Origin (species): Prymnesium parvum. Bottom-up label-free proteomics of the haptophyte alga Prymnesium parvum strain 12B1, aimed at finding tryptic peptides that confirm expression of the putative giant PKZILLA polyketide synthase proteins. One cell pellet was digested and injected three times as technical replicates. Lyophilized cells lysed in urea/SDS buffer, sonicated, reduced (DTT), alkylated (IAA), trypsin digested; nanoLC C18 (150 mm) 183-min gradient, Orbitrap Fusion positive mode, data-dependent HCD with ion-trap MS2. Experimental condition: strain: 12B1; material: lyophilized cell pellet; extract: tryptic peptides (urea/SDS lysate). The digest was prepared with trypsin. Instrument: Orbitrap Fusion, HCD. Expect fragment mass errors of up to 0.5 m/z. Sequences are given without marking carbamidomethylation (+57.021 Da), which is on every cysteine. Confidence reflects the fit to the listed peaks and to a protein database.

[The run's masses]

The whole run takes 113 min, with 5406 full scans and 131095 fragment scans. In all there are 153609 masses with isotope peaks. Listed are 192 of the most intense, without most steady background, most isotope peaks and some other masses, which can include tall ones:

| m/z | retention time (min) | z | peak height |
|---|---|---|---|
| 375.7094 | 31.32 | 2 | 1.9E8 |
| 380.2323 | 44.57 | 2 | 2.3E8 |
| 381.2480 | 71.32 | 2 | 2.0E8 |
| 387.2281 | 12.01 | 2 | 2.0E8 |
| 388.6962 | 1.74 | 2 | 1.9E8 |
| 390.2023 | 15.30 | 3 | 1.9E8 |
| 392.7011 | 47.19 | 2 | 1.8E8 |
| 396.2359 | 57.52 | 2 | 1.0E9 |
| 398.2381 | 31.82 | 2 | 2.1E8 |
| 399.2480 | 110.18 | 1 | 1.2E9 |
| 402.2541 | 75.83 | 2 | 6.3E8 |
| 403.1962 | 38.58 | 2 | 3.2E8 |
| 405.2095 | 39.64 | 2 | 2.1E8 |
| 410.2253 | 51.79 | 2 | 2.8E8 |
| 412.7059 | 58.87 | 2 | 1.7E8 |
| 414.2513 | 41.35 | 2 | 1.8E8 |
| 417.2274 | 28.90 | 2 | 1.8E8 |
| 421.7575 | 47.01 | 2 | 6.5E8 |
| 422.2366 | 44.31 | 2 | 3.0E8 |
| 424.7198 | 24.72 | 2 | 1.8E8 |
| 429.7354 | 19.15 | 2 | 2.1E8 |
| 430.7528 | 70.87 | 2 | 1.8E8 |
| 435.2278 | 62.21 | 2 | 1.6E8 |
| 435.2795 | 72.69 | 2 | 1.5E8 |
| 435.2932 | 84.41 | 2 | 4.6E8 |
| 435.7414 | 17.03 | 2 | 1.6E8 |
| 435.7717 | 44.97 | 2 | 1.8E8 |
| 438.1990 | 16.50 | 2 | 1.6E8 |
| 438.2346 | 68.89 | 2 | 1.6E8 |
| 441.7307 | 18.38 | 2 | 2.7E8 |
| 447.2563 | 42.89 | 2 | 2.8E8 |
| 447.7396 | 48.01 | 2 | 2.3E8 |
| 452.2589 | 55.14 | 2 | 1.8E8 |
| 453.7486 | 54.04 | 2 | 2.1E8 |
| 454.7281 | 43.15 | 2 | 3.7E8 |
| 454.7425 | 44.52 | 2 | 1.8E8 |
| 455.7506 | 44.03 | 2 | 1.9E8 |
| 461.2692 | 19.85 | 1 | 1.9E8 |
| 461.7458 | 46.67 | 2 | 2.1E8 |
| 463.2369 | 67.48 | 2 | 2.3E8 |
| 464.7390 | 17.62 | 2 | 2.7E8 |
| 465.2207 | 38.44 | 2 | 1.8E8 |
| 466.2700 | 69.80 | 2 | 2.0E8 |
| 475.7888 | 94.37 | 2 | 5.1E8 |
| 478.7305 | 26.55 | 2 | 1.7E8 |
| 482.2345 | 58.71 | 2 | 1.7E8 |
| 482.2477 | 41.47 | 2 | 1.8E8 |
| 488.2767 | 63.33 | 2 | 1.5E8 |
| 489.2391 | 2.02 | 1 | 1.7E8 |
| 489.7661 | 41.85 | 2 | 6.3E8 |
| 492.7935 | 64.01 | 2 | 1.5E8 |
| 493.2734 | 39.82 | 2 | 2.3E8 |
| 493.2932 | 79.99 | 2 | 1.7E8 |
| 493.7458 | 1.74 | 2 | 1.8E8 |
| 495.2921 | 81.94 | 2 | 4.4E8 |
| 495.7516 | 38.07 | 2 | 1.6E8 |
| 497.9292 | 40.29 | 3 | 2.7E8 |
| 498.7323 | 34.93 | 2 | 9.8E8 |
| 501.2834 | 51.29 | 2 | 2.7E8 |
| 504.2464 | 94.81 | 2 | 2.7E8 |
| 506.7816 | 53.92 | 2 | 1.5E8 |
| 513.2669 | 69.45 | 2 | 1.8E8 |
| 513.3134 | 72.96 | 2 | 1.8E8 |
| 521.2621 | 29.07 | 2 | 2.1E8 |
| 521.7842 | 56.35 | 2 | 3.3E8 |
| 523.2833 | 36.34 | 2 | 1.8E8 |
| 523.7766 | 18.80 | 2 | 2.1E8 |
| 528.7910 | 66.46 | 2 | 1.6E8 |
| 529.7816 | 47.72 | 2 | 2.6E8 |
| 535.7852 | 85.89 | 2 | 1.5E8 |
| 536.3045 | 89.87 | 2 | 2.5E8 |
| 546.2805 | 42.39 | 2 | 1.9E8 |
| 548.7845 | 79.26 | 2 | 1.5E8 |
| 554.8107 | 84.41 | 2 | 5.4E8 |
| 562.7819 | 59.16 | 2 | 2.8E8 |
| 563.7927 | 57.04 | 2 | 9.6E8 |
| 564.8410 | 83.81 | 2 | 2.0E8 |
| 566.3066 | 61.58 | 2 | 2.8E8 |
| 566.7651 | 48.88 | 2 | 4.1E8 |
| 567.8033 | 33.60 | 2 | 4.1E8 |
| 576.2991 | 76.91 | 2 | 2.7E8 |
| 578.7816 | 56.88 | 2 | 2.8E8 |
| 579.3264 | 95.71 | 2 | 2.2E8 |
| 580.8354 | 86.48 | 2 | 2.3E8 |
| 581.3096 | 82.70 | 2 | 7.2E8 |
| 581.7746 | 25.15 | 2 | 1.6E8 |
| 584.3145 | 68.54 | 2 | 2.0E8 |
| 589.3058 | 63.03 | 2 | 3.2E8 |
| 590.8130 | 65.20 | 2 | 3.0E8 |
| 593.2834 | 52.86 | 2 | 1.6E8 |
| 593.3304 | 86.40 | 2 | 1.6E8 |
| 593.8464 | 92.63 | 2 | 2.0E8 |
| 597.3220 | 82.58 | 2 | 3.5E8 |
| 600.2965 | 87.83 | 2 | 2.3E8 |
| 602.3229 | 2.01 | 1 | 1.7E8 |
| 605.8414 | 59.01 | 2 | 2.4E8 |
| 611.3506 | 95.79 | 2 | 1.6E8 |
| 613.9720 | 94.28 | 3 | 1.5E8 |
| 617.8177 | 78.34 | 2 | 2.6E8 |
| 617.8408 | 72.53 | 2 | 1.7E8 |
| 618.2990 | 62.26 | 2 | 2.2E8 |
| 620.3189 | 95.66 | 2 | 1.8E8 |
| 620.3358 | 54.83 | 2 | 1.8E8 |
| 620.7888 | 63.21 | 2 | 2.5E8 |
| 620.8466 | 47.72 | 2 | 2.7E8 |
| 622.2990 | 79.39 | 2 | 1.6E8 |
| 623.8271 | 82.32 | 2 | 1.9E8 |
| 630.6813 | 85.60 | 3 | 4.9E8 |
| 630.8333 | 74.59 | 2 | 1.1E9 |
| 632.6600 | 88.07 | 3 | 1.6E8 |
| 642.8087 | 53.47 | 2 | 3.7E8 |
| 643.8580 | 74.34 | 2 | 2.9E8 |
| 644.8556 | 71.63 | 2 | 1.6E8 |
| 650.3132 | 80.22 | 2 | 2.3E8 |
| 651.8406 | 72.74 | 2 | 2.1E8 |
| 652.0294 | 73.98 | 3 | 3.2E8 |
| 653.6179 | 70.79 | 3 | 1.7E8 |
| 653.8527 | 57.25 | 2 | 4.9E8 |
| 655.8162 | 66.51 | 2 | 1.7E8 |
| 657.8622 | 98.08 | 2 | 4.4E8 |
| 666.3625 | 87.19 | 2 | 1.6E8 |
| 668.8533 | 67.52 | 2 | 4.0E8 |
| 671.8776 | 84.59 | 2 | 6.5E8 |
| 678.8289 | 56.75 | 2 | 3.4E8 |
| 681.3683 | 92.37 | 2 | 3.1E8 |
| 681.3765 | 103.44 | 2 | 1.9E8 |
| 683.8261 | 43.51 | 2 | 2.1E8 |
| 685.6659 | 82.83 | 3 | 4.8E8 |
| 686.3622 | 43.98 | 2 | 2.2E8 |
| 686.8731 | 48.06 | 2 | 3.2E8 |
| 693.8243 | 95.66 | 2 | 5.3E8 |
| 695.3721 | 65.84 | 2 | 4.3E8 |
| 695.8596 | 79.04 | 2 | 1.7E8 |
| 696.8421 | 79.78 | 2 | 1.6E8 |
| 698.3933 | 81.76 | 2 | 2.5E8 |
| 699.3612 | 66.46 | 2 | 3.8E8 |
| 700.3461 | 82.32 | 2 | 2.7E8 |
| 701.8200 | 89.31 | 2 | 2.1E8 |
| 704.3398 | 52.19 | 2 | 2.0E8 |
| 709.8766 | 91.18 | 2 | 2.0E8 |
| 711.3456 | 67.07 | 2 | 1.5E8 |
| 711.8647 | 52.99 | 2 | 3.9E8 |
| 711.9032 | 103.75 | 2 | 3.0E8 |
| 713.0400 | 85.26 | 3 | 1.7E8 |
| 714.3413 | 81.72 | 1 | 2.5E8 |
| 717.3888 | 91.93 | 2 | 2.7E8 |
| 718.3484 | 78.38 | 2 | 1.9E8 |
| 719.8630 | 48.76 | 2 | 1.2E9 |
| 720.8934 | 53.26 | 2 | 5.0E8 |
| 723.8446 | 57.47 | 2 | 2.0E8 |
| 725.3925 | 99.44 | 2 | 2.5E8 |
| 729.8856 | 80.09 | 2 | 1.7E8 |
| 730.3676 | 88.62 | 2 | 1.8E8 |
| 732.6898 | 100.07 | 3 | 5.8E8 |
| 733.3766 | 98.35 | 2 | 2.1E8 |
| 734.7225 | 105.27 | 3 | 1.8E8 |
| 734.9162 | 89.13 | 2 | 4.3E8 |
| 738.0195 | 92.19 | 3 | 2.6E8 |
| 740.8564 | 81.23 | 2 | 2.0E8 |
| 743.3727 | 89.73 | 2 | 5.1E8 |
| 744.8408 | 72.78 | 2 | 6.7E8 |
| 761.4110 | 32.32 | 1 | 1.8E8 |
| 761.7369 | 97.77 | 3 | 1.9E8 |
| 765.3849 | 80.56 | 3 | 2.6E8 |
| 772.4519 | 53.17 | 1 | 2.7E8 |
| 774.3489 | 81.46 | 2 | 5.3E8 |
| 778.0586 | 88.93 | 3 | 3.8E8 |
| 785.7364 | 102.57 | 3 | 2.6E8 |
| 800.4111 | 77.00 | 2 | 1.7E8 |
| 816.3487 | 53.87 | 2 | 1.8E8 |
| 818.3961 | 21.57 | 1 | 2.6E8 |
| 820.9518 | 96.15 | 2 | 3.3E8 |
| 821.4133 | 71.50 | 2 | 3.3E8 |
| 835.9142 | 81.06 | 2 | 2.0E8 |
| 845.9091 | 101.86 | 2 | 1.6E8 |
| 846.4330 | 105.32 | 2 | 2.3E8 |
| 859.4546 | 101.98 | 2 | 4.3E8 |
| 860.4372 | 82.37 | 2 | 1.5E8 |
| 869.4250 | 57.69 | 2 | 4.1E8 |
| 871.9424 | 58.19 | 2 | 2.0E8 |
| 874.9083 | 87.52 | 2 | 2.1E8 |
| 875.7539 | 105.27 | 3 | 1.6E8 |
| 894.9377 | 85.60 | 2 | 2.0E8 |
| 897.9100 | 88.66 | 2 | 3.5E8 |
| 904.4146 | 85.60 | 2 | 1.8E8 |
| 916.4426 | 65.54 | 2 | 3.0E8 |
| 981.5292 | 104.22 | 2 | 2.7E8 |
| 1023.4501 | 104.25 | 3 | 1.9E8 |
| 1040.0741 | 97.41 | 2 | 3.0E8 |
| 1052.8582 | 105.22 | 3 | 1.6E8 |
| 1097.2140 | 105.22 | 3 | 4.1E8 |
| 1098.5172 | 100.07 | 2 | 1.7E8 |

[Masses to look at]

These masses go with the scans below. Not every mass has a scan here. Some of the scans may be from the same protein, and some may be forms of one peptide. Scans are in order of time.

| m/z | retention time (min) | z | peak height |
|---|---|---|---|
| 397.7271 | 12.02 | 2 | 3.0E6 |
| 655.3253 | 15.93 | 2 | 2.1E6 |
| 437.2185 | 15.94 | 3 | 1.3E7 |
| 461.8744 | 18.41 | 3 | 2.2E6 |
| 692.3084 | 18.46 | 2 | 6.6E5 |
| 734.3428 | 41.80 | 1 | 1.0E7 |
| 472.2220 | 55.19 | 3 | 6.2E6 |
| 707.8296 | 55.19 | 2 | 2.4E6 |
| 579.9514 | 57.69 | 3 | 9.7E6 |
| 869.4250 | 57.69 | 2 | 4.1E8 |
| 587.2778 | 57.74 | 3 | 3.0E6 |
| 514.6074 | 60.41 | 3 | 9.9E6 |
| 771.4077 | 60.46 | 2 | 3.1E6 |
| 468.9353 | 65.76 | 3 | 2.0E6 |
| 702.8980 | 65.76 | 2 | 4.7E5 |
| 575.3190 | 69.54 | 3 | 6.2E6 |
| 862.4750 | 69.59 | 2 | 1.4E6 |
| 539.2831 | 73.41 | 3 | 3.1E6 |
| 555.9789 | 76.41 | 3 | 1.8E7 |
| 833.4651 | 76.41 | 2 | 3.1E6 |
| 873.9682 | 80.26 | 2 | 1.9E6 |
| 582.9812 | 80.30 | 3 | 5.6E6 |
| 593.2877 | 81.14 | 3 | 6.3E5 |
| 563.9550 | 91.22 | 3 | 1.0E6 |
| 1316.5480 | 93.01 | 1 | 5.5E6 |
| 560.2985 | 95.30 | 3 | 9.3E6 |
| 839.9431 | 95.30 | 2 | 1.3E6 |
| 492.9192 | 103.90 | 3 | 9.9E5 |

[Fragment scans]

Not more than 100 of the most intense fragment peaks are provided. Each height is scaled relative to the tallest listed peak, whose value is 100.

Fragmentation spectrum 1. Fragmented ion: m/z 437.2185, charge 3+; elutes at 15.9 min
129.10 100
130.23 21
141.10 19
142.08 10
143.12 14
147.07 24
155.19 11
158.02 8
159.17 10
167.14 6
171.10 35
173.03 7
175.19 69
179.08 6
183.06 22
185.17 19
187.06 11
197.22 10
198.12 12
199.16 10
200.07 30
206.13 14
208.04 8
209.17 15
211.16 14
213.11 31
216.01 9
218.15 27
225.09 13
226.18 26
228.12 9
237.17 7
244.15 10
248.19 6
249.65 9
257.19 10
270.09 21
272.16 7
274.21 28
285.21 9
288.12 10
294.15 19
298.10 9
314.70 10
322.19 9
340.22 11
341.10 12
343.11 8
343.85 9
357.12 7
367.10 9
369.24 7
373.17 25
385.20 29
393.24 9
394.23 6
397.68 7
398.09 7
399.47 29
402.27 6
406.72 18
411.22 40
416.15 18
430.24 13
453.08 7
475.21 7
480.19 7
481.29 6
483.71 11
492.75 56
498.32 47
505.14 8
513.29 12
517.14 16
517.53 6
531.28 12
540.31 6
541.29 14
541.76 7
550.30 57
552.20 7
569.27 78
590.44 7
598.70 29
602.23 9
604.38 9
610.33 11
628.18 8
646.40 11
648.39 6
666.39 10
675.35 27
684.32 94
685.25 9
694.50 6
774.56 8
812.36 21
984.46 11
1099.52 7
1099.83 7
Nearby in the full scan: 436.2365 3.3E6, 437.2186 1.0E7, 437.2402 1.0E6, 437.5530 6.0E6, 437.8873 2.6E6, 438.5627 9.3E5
Best candidate: LPDGDKDASHVR, probability 0.99
Peak annotations:
175.19: y(1)
206.13: y(3)^2
211.16: b(2)
249.65: y(4)^2 or b(5)^2
257.19: y(2)-NH3
274.21: y(2)
285.21: y(5)^2
298.10: a(3)
343.11: y(6)^2
393.24: y(3)-H2O
406.72: y(7)^2 or b(8)^2
411.22: y(3)
492.75: y(9)^2
498.32: y(4)
550.30: y(10)^2
552.20: y(5)-NH3
569.27: y(5)
598.70: y(11)^2
684.32: y(6)
685.25: y(6) 13C
812.36: b(8) or y(7)
984.46: y(9)
1099.52: y(10)

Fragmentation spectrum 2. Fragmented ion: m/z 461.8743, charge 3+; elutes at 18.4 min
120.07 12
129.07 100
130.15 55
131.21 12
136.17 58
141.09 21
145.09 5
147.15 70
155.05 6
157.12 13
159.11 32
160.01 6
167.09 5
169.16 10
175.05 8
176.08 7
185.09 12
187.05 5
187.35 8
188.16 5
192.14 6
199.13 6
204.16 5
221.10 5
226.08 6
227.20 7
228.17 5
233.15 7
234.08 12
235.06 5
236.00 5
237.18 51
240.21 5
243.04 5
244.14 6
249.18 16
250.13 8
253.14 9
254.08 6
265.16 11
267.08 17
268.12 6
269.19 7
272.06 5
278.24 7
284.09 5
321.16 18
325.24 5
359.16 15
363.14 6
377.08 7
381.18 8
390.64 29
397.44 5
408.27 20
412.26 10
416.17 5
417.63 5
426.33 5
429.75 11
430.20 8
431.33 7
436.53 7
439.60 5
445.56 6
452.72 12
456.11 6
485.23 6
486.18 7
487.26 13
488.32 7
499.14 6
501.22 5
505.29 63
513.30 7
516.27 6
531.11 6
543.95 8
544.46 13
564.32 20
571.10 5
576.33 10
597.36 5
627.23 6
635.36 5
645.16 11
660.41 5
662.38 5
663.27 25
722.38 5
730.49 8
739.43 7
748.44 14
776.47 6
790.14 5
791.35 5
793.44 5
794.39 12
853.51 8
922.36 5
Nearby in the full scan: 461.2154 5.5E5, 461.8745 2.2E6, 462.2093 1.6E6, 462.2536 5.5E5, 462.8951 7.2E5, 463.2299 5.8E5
Best candidate: TYEHNYAPSSSK, probability 0.99
Peak annotations:
129.07: y(1)-H2O
136.17: immonium Y
147.15: y(1)
234.08: y(2)
237.18: a(2)
253.14: y(5)^2
265.16: b(2)
321.16: y(3)
408.27: y(4)
505.29: y(5)
576.33: y(6)
627.23: b(5)-H2O
645.16: b(5)
739.43: y(7)
853.51: y(8)

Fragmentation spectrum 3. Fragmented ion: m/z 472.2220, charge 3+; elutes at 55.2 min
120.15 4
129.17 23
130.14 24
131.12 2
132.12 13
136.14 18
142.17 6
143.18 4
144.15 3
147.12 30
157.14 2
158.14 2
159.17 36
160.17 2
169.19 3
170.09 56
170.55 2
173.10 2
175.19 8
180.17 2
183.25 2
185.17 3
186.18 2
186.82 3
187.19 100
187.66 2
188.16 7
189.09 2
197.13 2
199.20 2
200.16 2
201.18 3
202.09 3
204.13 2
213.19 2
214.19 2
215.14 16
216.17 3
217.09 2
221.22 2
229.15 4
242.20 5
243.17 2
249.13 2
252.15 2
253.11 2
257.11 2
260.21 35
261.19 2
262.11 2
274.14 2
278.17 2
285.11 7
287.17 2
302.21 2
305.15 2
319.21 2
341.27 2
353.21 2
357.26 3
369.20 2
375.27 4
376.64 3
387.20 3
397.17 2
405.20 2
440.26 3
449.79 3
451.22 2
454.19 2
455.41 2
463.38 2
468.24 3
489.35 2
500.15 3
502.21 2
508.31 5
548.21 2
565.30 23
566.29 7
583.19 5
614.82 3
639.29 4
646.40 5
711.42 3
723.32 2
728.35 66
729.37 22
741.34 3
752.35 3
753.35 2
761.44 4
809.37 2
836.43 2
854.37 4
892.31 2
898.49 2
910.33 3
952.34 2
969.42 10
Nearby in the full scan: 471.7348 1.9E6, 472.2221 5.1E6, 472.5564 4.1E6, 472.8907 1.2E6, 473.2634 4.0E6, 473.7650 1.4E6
Best candidate: WDTNHDGTIDIK, probability 0.99
Peak annotations:
129.17: y(1)-H2O
130.14: y(1)-NH3
147.12: y(1)
159.17: immonium W
260.21: y(2)
274.14: a(2)
302.21: b(2)
357.26: y(3)-H2O
449.79: y(8)^2
614.82: y(11)^2
646.40: y(6)
761.44: y(7)

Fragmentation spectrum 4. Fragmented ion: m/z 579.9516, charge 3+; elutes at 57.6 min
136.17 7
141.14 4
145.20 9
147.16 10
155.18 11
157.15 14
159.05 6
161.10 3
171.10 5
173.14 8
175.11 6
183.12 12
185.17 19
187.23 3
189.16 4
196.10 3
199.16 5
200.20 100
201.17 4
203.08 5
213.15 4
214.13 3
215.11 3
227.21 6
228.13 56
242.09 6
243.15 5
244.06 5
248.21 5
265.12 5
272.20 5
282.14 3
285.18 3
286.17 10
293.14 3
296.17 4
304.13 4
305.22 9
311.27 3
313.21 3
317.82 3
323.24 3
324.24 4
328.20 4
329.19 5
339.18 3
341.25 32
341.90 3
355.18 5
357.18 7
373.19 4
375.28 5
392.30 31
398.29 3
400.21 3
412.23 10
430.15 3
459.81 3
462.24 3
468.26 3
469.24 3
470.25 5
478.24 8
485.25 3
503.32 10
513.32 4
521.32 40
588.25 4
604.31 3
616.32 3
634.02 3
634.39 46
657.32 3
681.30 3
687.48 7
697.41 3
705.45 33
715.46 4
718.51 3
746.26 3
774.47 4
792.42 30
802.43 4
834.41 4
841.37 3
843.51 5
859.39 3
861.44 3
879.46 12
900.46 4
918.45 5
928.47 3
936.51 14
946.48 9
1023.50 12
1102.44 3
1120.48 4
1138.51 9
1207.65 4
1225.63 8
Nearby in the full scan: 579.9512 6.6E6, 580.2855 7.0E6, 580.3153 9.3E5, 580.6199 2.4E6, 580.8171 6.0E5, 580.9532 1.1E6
Best candidate: NLIATSDSGSSAIESGTK, probability 0.99
Peak annotations:
147.16: y(1)
200.20: a(2)
228.13: b(2)
248.21: y(2)
305.22: y(3)
313.21: a(3)
323.24: b(3)-H2O
324.24: b(3)-NH3
341.25: b(3)
392.30: y(4)
412.23: b(4)
503.32: y(5)-H2O or y(11)-H2O^2
513.32: b(5)
521.32: y(5)
616.32: y(6)-H2O
634.39: y(6)
697.41: b(7)-H2O
705.45: y(7)
715.46: b(7)
792.42: y(8)
802.43: b(8)
859.39: b(9)
879.46: y(9)
928.47: b(10)-H2O
936.51: y(10)
946.48: b(10)
1023.50: y(11)
1138.51: y(12)
1225.63: y(13)

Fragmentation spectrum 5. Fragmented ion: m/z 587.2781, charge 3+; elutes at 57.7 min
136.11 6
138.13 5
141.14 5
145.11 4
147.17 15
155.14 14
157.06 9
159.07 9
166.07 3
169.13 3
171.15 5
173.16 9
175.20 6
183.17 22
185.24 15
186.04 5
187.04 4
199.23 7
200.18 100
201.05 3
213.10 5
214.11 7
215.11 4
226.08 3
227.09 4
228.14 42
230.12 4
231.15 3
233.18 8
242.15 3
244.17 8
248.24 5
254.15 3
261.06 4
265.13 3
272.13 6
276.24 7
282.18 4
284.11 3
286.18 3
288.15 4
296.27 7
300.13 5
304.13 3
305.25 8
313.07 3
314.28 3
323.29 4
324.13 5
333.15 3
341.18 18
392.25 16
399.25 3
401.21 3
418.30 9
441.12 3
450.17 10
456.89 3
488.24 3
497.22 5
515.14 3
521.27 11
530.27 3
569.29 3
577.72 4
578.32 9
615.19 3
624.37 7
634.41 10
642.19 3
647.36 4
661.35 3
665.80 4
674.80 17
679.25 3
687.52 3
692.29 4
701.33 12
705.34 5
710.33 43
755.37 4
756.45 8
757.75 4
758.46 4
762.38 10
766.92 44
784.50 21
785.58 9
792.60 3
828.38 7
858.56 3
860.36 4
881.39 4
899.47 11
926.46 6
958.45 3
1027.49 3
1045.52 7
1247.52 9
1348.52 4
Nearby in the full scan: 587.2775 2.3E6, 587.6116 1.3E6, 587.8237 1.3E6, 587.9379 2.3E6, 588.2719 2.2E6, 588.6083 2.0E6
Best candidate: not identified

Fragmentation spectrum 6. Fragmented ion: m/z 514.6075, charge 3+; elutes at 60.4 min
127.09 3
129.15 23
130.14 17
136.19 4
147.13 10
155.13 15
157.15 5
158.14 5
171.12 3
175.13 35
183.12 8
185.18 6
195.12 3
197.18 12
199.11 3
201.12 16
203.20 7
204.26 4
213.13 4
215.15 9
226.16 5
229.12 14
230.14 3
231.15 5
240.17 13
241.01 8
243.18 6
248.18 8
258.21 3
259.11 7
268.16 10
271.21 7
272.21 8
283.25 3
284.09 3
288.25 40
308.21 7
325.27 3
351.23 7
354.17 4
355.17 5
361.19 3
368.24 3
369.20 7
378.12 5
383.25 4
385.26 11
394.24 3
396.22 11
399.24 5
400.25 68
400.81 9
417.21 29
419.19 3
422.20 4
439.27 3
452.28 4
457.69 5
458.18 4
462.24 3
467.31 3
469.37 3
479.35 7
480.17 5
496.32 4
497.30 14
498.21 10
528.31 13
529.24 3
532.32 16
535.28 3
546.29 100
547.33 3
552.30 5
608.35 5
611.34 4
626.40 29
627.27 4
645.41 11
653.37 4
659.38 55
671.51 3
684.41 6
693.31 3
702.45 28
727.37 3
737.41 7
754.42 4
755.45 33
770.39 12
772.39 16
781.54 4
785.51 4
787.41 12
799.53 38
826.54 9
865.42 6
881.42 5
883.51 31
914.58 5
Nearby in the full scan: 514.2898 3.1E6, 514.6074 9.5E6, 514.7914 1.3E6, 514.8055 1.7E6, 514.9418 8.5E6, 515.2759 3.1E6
Best candidate: KPGLTEEQIEEIR, probability 0.99
Peak annotations:
157.15: y(1)-H2O
175.13: y(1)
226.16: b(2)
271.21: y(2)-NH3
283.25: b(3)
288.25: y(2)
385.26: y(6)-H2O^2
394.24: y(6)^2
396.22: b(4)
399.24: y(3)-H2O
400.25: y(3)-NH3
417.21: y(3)
479.35: b(5)-H2O
497.30: b(5)
528.31: y(4)-H2O
546.29: y(4)
547.33: y(4) 13C
626.40: b(6)
627.27: b(6) 13C
659.38: y(5)
684.41: b(12)^2
755.45: b(7)
770.39: y(6)-NH3
787.41: y(6)
883.51: b(8)

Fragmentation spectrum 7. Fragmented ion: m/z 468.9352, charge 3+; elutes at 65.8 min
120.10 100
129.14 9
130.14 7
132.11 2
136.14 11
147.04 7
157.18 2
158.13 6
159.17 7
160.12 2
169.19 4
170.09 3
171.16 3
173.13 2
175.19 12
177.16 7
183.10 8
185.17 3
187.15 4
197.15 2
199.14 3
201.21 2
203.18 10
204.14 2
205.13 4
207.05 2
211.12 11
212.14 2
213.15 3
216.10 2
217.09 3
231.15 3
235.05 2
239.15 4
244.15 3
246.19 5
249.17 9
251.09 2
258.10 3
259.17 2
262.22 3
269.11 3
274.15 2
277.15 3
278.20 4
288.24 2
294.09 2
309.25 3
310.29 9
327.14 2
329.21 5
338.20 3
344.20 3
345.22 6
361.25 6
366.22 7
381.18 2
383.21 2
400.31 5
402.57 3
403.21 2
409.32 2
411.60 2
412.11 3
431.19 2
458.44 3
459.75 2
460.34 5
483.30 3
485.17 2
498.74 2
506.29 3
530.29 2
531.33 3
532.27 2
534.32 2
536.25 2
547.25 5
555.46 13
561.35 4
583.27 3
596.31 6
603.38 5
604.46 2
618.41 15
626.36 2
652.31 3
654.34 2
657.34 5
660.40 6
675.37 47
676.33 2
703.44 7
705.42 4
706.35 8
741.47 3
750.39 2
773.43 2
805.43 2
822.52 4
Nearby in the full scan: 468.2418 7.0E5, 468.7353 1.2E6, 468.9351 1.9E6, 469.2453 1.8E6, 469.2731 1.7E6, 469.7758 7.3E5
Best candidate: VTHPPNGFPLVVK, probability 0.99
Peak annotations:
120.10: immonium F
129.14: y(1)-H2O
147.04: y(1)
201.21: b(2)
246.19: y(2)
310.29: a(3)
338.20: b(3)
345.22: y(3)
555.46: y(5)
703.44: b(7)

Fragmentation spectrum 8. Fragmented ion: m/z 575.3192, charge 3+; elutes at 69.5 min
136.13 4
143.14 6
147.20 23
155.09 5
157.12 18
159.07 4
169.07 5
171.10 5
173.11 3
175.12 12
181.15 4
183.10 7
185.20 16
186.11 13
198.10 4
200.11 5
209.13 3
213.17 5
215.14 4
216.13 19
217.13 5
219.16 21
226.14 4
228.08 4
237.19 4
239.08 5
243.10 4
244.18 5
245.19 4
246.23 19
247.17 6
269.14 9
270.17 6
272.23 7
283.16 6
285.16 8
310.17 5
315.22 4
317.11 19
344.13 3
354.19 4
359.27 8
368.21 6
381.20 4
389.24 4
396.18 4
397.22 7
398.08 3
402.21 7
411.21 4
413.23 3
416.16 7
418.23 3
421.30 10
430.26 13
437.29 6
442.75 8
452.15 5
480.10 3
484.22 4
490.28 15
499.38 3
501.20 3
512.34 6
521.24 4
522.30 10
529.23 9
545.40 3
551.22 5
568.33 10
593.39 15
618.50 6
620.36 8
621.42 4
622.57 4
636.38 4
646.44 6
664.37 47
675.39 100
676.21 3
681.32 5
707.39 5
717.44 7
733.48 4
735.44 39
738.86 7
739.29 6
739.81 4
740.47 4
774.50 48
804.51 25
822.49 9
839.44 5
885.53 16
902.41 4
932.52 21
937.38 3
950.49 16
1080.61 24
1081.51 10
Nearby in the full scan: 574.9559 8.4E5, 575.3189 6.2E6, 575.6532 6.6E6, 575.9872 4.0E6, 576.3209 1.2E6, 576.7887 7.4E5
Best candidate: AIVHTAAASQVGQMLVK, probability 0.99
Peak annotations:
147.20: y(1)
157.12: a(2)
185.20: b(2)
246.23: y(2)
359.27: y(3)
368.21: b(8)^2
421.30: b(4)
490.28: y(4)
522.30: b(5)
593.39: b(6)
618.50: y(5)
646.44: b(7)-H2O
664.37: b(7)
675.39: y(6)
676.21: y(6) 13C
717.44: b(8)-H2O
735.44: b(8)
774.50: y(7)
804.51: b(9)-H2O
822.49: b(9)
885.53: y(8)-NH3
932.52: b(10)-H2O
950.49: b(10)

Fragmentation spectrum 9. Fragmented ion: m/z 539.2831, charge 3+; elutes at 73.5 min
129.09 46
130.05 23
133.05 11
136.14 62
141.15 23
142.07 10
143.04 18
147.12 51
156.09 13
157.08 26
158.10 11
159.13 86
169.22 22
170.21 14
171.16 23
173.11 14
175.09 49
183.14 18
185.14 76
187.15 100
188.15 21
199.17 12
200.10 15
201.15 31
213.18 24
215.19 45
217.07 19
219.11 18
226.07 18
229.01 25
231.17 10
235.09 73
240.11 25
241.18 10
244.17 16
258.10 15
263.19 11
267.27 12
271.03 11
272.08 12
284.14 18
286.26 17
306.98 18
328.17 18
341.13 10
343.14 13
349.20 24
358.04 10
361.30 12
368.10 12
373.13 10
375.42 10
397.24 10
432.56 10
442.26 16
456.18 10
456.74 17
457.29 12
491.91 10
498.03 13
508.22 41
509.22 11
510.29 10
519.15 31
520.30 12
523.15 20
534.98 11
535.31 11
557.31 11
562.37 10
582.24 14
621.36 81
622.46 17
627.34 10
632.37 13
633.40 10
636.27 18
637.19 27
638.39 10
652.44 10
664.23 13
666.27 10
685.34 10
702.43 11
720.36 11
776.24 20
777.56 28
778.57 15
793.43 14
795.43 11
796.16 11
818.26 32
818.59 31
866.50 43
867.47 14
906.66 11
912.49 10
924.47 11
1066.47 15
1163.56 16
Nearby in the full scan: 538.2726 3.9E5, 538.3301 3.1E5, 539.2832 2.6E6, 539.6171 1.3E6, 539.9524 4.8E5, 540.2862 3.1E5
Best candidate: none found

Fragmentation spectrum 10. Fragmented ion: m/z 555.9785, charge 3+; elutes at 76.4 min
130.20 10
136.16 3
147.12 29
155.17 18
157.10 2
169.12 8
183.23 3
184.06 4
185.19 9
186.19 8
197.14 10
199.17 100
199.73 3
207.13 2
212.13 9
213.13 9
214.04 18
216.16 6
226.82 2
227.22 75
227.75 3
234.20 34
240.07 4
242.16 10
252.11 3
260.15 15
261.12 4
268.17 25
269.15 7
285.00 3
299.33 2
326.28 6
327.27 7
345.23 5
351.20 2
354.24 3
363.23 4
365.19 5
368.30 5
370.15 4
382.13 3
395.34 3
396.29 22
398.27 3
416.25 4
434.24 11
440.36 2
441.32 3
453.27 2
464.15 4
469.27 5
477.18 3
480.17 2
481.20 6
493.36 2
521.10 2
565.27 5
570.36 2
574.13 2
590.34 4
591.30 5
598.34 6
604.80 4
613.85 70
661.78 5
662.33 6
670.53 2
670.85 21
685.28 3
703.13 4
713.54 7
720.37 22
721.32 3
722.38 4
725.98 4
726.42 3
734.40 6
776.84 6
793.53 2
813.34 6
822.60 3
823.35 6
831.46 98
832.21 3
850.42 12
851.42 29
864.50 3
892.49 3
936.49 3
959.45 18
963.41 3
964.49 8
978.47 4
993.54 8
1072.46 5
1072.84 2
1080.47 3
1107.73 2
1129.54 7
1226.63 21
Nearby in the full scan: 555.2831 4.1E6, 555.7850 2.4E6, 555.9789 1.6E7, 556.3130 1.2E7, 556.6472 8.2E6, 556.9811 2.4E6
Best candidate: LLVNPGLKPGGWAESK, probability 0.99
Peak annotations:
130.20: y(1)-NH3
147.12: y(1)
199.17: a(2)
216.16: y(2)-H2O
227.22: b(2)
234.20: y(2)
326.28: b(3)
345.23: y(3)-H2O
363.23: y(3)
434.24: y(4)
440.36: b(4)
613.85: y(12)^2
670.85: y(13)^2
720.37: y(14)^2
734.40: y(7)
831.46: y(8)
959.45: y(9)
1129.54: y(11)
1226.63: y(12)

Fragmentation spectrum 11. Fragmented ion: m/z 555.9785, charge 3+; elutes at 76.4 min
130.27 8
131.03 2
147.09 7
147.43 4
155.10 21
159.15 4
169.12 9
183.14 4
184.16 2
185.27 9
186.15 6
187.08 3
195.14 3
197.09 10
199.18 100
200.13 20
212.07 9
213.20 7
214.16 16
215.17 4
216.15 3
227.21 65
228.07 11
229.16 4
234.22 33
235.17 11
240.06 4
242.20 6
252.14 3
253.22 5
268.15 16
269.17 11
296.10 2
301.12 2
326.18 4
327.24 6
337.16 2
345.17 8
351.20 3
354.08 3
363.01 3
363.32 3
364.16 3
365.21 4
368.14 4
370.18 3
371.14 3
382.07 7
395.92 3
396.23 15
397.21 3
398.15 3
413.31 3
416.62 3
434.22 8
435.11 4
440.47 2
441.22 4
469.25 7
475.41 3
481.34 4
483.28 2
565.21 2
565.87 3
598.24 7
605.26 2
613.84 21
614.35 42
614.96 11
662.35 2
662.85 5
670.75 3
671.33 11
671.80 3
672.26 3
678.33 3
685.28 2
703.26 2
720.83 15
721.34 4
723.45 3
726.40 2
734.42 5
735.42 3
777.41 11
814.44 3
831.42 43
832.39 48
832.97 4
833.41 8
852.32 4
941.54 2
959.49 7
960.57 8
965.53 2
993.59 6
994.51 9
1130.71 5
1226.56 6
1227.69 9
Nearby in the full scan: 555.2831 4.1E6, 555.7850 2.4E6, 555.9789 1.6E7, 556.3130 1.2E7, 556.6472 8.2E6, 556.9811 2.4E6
The same precursor as scan 10 and at about the same time. Shared peaks include that scan's y(4), y(7), y(8), y(9), y(12), y(12)^2, y(13)^2 and y(14)^2.
Best candidate: LLVNPGLKPGGWAESK, probability 0.99
Peak annotations:
147.09: y(1)
159.15: immonium W
199.18: a(2)
227.21: b(2)
234.22: y(2)
326.18: b(3)
363.32: y(3)
434.22: y(4)
613.84: y(12)^2
671.33: y(13)^2
720.83: y(14)^2
734.42: y(7)
735.42: y(7) 13C
777.41: y(15)^2
831.42: y(8)
959.49: y(9)
1226.56: y(12)

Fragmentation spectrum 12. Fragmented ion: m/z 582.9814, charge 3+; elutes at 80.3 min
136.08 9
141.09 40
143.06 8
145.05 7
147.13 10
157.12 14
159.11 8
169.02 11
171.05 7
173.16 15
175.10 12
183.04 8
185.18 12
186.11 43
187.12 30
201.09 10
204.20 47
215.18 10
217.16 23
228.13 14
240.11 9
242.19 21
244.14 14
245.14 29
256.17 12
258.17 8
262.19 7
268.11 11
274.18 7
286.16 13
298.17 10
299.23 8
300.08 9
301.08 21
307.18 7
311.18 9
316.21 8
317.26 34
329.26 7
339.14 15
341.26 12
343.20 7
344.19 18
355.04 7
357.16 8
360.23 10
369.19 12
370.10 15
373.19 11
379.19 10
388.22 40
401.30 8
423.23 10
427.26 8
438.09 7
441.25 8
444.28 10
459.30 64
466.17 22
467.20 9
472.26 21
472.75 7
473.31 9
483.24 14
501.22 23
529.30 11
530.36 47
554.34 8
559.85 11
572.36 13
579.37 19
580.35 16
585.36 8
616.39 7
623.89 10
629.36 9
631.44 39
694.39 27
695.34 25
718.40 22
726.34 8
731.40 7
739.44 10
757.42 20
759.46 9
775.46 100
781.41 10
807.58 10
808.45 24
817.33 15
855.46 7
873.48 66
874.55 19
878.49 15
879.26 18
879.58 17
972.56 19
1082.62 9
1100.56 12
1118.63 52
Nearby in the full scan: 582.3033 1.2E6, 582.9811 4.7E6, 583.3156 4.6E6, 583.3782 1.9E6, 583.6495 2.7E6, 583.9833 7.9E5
Best candidate: GGADSLKPFVGSTAAALGK, probability 0.99
Peak annotations:
147.13: y(1)
186.11: b(3)
204.20: y(2)
301.08: b(4)
316.21: y(7)^2
317.26: y(3)
438.09: y(10)^2
459.30: y(5)
483.24: b(6)-H2O or y(15)^3
501.22: b(6)
530.36: y(6)
559.85: y(12)^2
623.89: y(13)^2
629.36: b(7)
631.44: y(7)
718.40: y(8)
726.34: b(8)
775.46: y(9)
781.41: y(16)^2
855.46: b(9)-H2O
873.48: b(9)
972.56: b(10)
1118.63: y(12)

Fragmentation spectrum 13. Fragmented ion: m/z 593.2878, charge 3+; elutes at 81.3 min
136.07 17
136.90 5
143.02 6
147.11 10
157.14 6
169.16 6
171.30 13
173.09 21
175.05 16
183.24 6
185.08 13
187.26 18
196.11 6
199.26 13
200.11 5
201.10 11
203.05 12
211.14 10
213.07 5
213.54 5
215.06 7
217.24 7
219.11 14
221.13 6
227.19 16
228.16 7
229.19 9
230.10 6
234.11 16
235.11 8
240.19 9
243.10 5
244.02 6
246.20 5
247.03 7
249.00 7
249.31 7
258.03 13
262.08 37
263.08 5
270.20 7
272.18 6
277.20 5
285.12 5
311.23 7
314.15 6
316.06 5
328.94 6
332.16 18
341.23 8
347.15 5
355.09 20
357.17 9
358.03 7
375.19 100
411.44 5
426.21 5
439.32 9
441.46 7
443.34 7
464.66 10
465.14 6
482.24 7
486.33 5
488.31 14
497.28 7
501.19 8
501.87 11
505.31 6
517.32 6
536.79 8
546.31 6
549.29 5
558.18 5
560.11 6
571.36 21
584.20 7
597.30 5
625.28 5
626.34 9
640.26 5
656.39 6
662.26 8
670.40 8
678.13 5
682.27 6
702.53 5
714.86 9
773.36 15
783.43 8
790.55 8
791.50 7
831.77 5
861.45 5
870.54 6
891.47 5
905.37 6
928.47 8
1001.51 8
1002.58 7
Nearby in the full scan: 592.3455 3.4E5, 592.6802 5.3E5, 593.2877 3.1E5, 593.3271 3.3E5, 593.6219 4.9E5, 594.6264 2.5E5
Best candidate: DSFVQEAPMFERPPK, probability 0.99
Peak annotations:
147.11: y(1)
171.30: y(3)^2
175.05: a(2)
185.08: b(2)-H2O
203.05: b(2)
227.19: y(2)-NH3
332.16: b(3)-H2O
341.23: y(3)
497.28: y(4)
626.34: y(5)
714.86: y(12)^2
773.36: y(6)
1001.51: y(8)

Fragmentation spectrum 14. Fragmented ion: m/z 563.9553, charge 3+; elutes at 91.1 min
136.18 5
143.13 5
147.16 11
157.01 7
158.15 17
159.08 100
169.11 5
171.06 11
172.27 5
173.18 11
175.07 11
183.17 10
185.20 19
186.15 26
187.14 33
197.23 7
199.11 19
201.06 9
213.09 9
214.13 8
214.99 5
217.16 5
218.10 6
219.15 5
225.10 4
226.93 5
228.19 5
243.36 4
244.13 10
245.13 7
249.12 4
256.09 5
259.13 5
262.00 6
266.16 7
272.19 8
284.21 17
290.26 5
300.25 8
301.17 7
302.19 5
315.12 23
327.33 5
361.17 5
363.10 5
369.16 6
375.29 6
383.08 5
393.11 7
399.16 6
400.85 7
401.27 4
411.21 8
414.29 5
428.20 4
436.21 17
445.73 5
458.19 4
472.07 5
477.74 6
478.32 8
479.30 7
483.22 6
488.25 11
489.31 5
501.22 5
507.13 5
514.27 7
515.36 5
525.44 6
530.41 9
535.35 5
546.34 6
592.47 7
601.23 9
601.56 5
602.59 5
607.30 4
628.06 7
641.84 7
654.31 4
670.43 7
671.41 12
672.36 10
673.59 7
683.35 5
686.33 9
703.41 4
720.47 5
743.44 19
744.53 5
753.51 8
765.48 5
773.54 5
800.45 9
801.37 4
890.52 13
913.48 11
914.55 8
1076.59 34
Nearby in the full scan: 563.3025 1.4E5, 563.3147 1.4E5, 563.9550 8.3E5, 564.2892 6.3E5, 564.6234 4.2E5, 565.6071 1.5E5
Best candidate: SVNAELGEFGGVFVHK, probability 0.99
Peak annotations:
147.16: y(1)
159.08: a(2)
169.11: b(2)-H2O
187.14: b(2)
284.21: y(2)
445.73: y(8)^2
483.22: b(5)-H2O
501.22: b(5)
530.41: y(4)
671.41: b(7)
686.33: y(6)
743.44: y(7)
744.53: y(7) 13C
800.45: b(8)
801.37: b(8) 13C
890.52: y(8)
1076.59: y(10)

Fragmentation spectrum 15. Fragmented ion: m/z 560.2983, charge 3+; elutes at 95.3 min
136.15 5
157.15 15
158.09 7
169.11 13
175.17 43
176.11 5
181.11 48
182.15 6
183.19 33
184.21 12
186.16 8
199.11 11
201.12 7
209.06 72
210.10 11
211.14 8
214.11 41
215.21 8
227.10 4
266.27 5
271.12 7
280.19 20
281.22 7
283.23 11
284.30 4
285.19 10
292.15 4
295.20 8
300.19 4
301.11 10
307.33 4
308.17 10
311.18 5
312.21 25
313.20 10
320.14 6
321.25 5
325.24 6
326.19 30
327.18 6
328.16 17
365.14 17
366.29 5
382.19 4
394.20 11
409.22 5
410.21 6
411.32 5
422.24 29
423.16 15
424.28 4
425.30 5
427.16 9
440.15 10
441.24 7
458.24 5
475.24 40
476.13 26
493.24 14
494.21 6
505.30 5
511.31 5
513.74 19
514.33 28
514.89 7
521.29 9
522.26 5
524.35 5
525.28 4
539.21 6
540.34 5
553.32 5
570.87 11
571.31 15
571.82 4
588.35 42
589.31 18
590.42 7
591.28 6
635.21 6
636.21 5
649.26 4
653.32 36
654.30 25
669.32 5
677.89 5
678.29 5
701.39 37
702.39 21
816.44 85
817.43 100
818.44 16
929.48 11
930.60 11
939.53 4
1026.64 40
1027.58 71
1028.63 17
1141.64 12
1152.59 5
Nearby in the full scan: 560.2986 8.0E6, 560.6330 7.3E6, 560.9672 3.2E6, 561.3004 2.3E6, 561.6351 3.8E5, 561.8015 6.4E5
Best candidate: EPVGGVNPIDLIYHR, probability 0.99
Peak annotations:
136.15: immonium Y
157.15: y(1)-H2O
175.17: y(1)
199.11: a(2)
209.06: b(2)-H2O
227.10: b(2)
308.17: b(3)-H2O
312.21: y(2)
326.19: b(3)
365.14: b(4)-H2O
366.29: b(4)-H2O 13C
422.24: b(5)-H2O
440.15: b(5)
458.24: y(3)-NH3
475.24: y(3)
513.74: y(8)^2
521.29: b(6)-H2O
539.21: b(6)
570.87: y(9)^2
588.35: y(4)
589.31: y(4) 13C
653.32: b(7)
701.39: y(5)
702.39: y(5) 13C
816.44: y(6)
929.48: y(7)
1026.64: y(8)

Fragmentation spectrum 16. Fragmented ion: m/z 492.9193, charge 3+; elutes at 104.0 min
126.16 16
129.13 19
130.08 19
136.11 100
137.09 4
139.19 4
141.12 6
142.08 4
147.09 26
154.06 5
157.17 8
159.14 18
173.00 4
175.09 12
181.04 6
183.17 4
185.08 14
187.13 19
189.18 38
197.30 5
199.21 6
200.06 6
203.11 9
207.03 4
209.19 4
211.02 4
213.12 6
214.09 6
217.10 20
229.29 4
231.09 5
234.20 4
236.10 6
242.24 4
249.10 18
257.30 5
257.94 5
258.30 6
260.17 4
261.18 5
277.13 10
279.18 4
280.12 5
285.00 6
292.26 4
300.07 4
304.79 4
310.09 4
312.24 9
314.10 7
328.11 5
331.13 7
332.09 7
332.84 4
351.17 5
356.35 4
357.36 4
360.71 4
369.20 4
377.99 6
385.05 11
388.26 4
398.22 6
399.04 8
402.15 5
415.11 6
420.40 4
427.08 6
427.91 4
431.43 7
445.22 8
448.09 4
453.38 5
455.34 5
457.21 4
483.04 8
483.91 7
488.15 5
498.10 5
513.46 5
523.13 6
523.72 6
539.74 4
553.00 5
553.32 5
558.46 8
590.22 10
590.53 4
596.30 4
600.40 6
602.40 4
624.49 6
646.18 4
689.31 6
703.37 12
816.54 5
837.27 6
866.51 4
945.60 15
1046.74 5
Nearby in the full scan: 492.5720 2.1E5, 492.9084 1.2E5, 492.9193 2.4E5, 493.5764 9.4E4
Best candidate: SEITTELLHFMR, probability 0.90
Peak annotations:
157.17: y(1)-H2O
175.09: y(1)
189.18: a(2)
217.10: b(2)
312.24: b(3)-H2O
590.22: y(4)
703.37: y(5)
816.54: y(6)
945.60: y(7)

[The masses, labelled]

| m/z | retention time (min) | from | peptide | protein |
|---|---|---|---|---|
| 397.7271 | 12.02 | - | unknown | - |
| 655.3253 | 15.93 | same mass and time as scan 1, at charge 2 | LPDGDKDASHVR | Plant heme peroxidase family profile domain-containing protein (A0AB34K9R8) |
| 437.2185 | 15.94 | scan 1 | LPDGDKDASHVR | Plant heme peroxidase family profile domain-containing protein (A0AB34K9R8) |
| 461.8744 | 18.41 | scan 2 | TYEHNYAPSSSK | Uncharacterized protein (A0AB34IPF2) |
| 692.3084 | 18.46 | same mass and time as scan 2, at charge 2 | TYEHNYAPSSSK | Uncharacterized protein (A0AB34IPF2) |
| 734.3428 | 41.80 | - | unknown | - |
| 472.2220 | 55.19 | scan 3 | WDTNHDGTIDIK | EF-hand domain-containing protein (A0AB34JY38) |
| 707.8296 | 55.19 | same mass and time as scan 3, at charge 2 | WDTNHDGTIDIK | EF-hand domain-containing protein (A0AB34JY38) |
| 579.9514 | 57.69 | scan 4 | NLIATSDSGSSAIESGTK | Uncharacterized protein (A0AB34JM48) |
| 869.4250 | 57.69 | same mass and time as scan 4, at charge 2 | NLIATSDSGSSAIESGTK | Uncharacterized protein (A0AB34JM48) |
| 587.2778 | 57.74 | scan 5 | unknown | - |
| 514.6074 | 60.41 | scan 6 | KPGLTEEQIEEIR | EF-hand domain-containing protein (A0AB34JUZ8) |
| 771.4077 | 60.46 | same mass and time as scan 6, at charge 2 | KPGLTEEQIEEIR | EF-hand domain-containing protein (A0AB34JUZ8) |
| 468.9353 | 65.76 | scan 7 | VTHPPNGFPLVVK | Ubiquitin carboxyl-terminal hydrolase (A0AB34J9S7) |
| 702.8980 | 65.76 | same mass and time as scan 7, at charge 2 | VTHPPNGFPLVVK | Ubiquitin carboxyl-terminal hydrolase (A0AB34J9S7) |
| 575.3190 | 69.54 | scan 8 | AIVHTAAASQVGQMLVK | Enoyl reductase (ER) domain-containing protein (A0AB34ICU7) |
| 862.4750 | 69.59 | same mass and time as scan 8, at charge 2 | AIVHTAAASQVGQMLVK | Enoyl reductase (ER) domain-containing protein (A0AB34ICU7) |
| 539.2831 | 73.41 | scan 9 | unknown | - |
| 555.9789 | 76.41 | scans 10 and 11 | LLVNPGLKPGGWAESK | Enoyl reductase (ER) domain-containing protein (A0AB34ICU7) |
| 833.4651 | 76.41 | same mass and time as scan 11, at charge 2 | LLVNPGLKPGGWAESK | Enoyl reductase (ER) domain-containing protein (A0AB34ICU7) |
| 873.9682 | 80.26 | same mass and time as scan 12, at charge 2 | GGADSLKPFVGSTAAALGK | Chalcone isomerase domain-containing protein (A0AB34ICK5) |
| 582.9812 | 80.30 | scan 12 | GGADSLKPFVGSTAAALGK | Chalcone isomerase domain-containing protein (A0AB34ICK5) |
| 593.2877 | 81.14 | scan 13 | DSFVQEAPMFERPPK | Uncharacterized protein (A0AB34IN34) |
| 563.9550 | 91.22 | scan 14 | SVNAELGEFGGVFVHK | Uncharacterized protein (A0AB34JM48) |
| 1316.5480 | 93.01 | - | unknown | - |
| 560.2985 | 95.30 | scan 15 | EPVGGVNPIDLIYHR | Enoyl reductase (ER) domain-containing protein (A0AB34ICU7) |
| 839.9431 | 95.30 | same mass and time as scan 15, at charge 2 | EPVGGVNPIDLIYHR | Enoyl reductase (ER) domain-containing protein (A0AB34ICU7) |
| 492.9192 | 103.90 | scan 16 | SEITTELLHFMR | EF-hand domain-containing protein (A0AB34JY38) |

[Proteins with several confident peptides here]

- Scans 3 and 16: 2 peptides of EF-hand domain-containing protein (AB1Y20_020672, A0AB34JY38). These scans cover residues 255-266 and 285-296 of its 463 residues.
- Scans 4 and 14: 2 peptides of Uncharacterized protein (AB1Y20_017967, A0AB34JM48). These scans cover residues 187-204 and 269-284 of its 312 residues.
- Scans 8, 10, 11 and 15: 3 peptides of Enoyl reductase (ER) domain-containing protein (AB1Y20_017177, A0AB34ICU7). These scans cover residues 155-171, 256-270 and 299-314 of its 346 residues.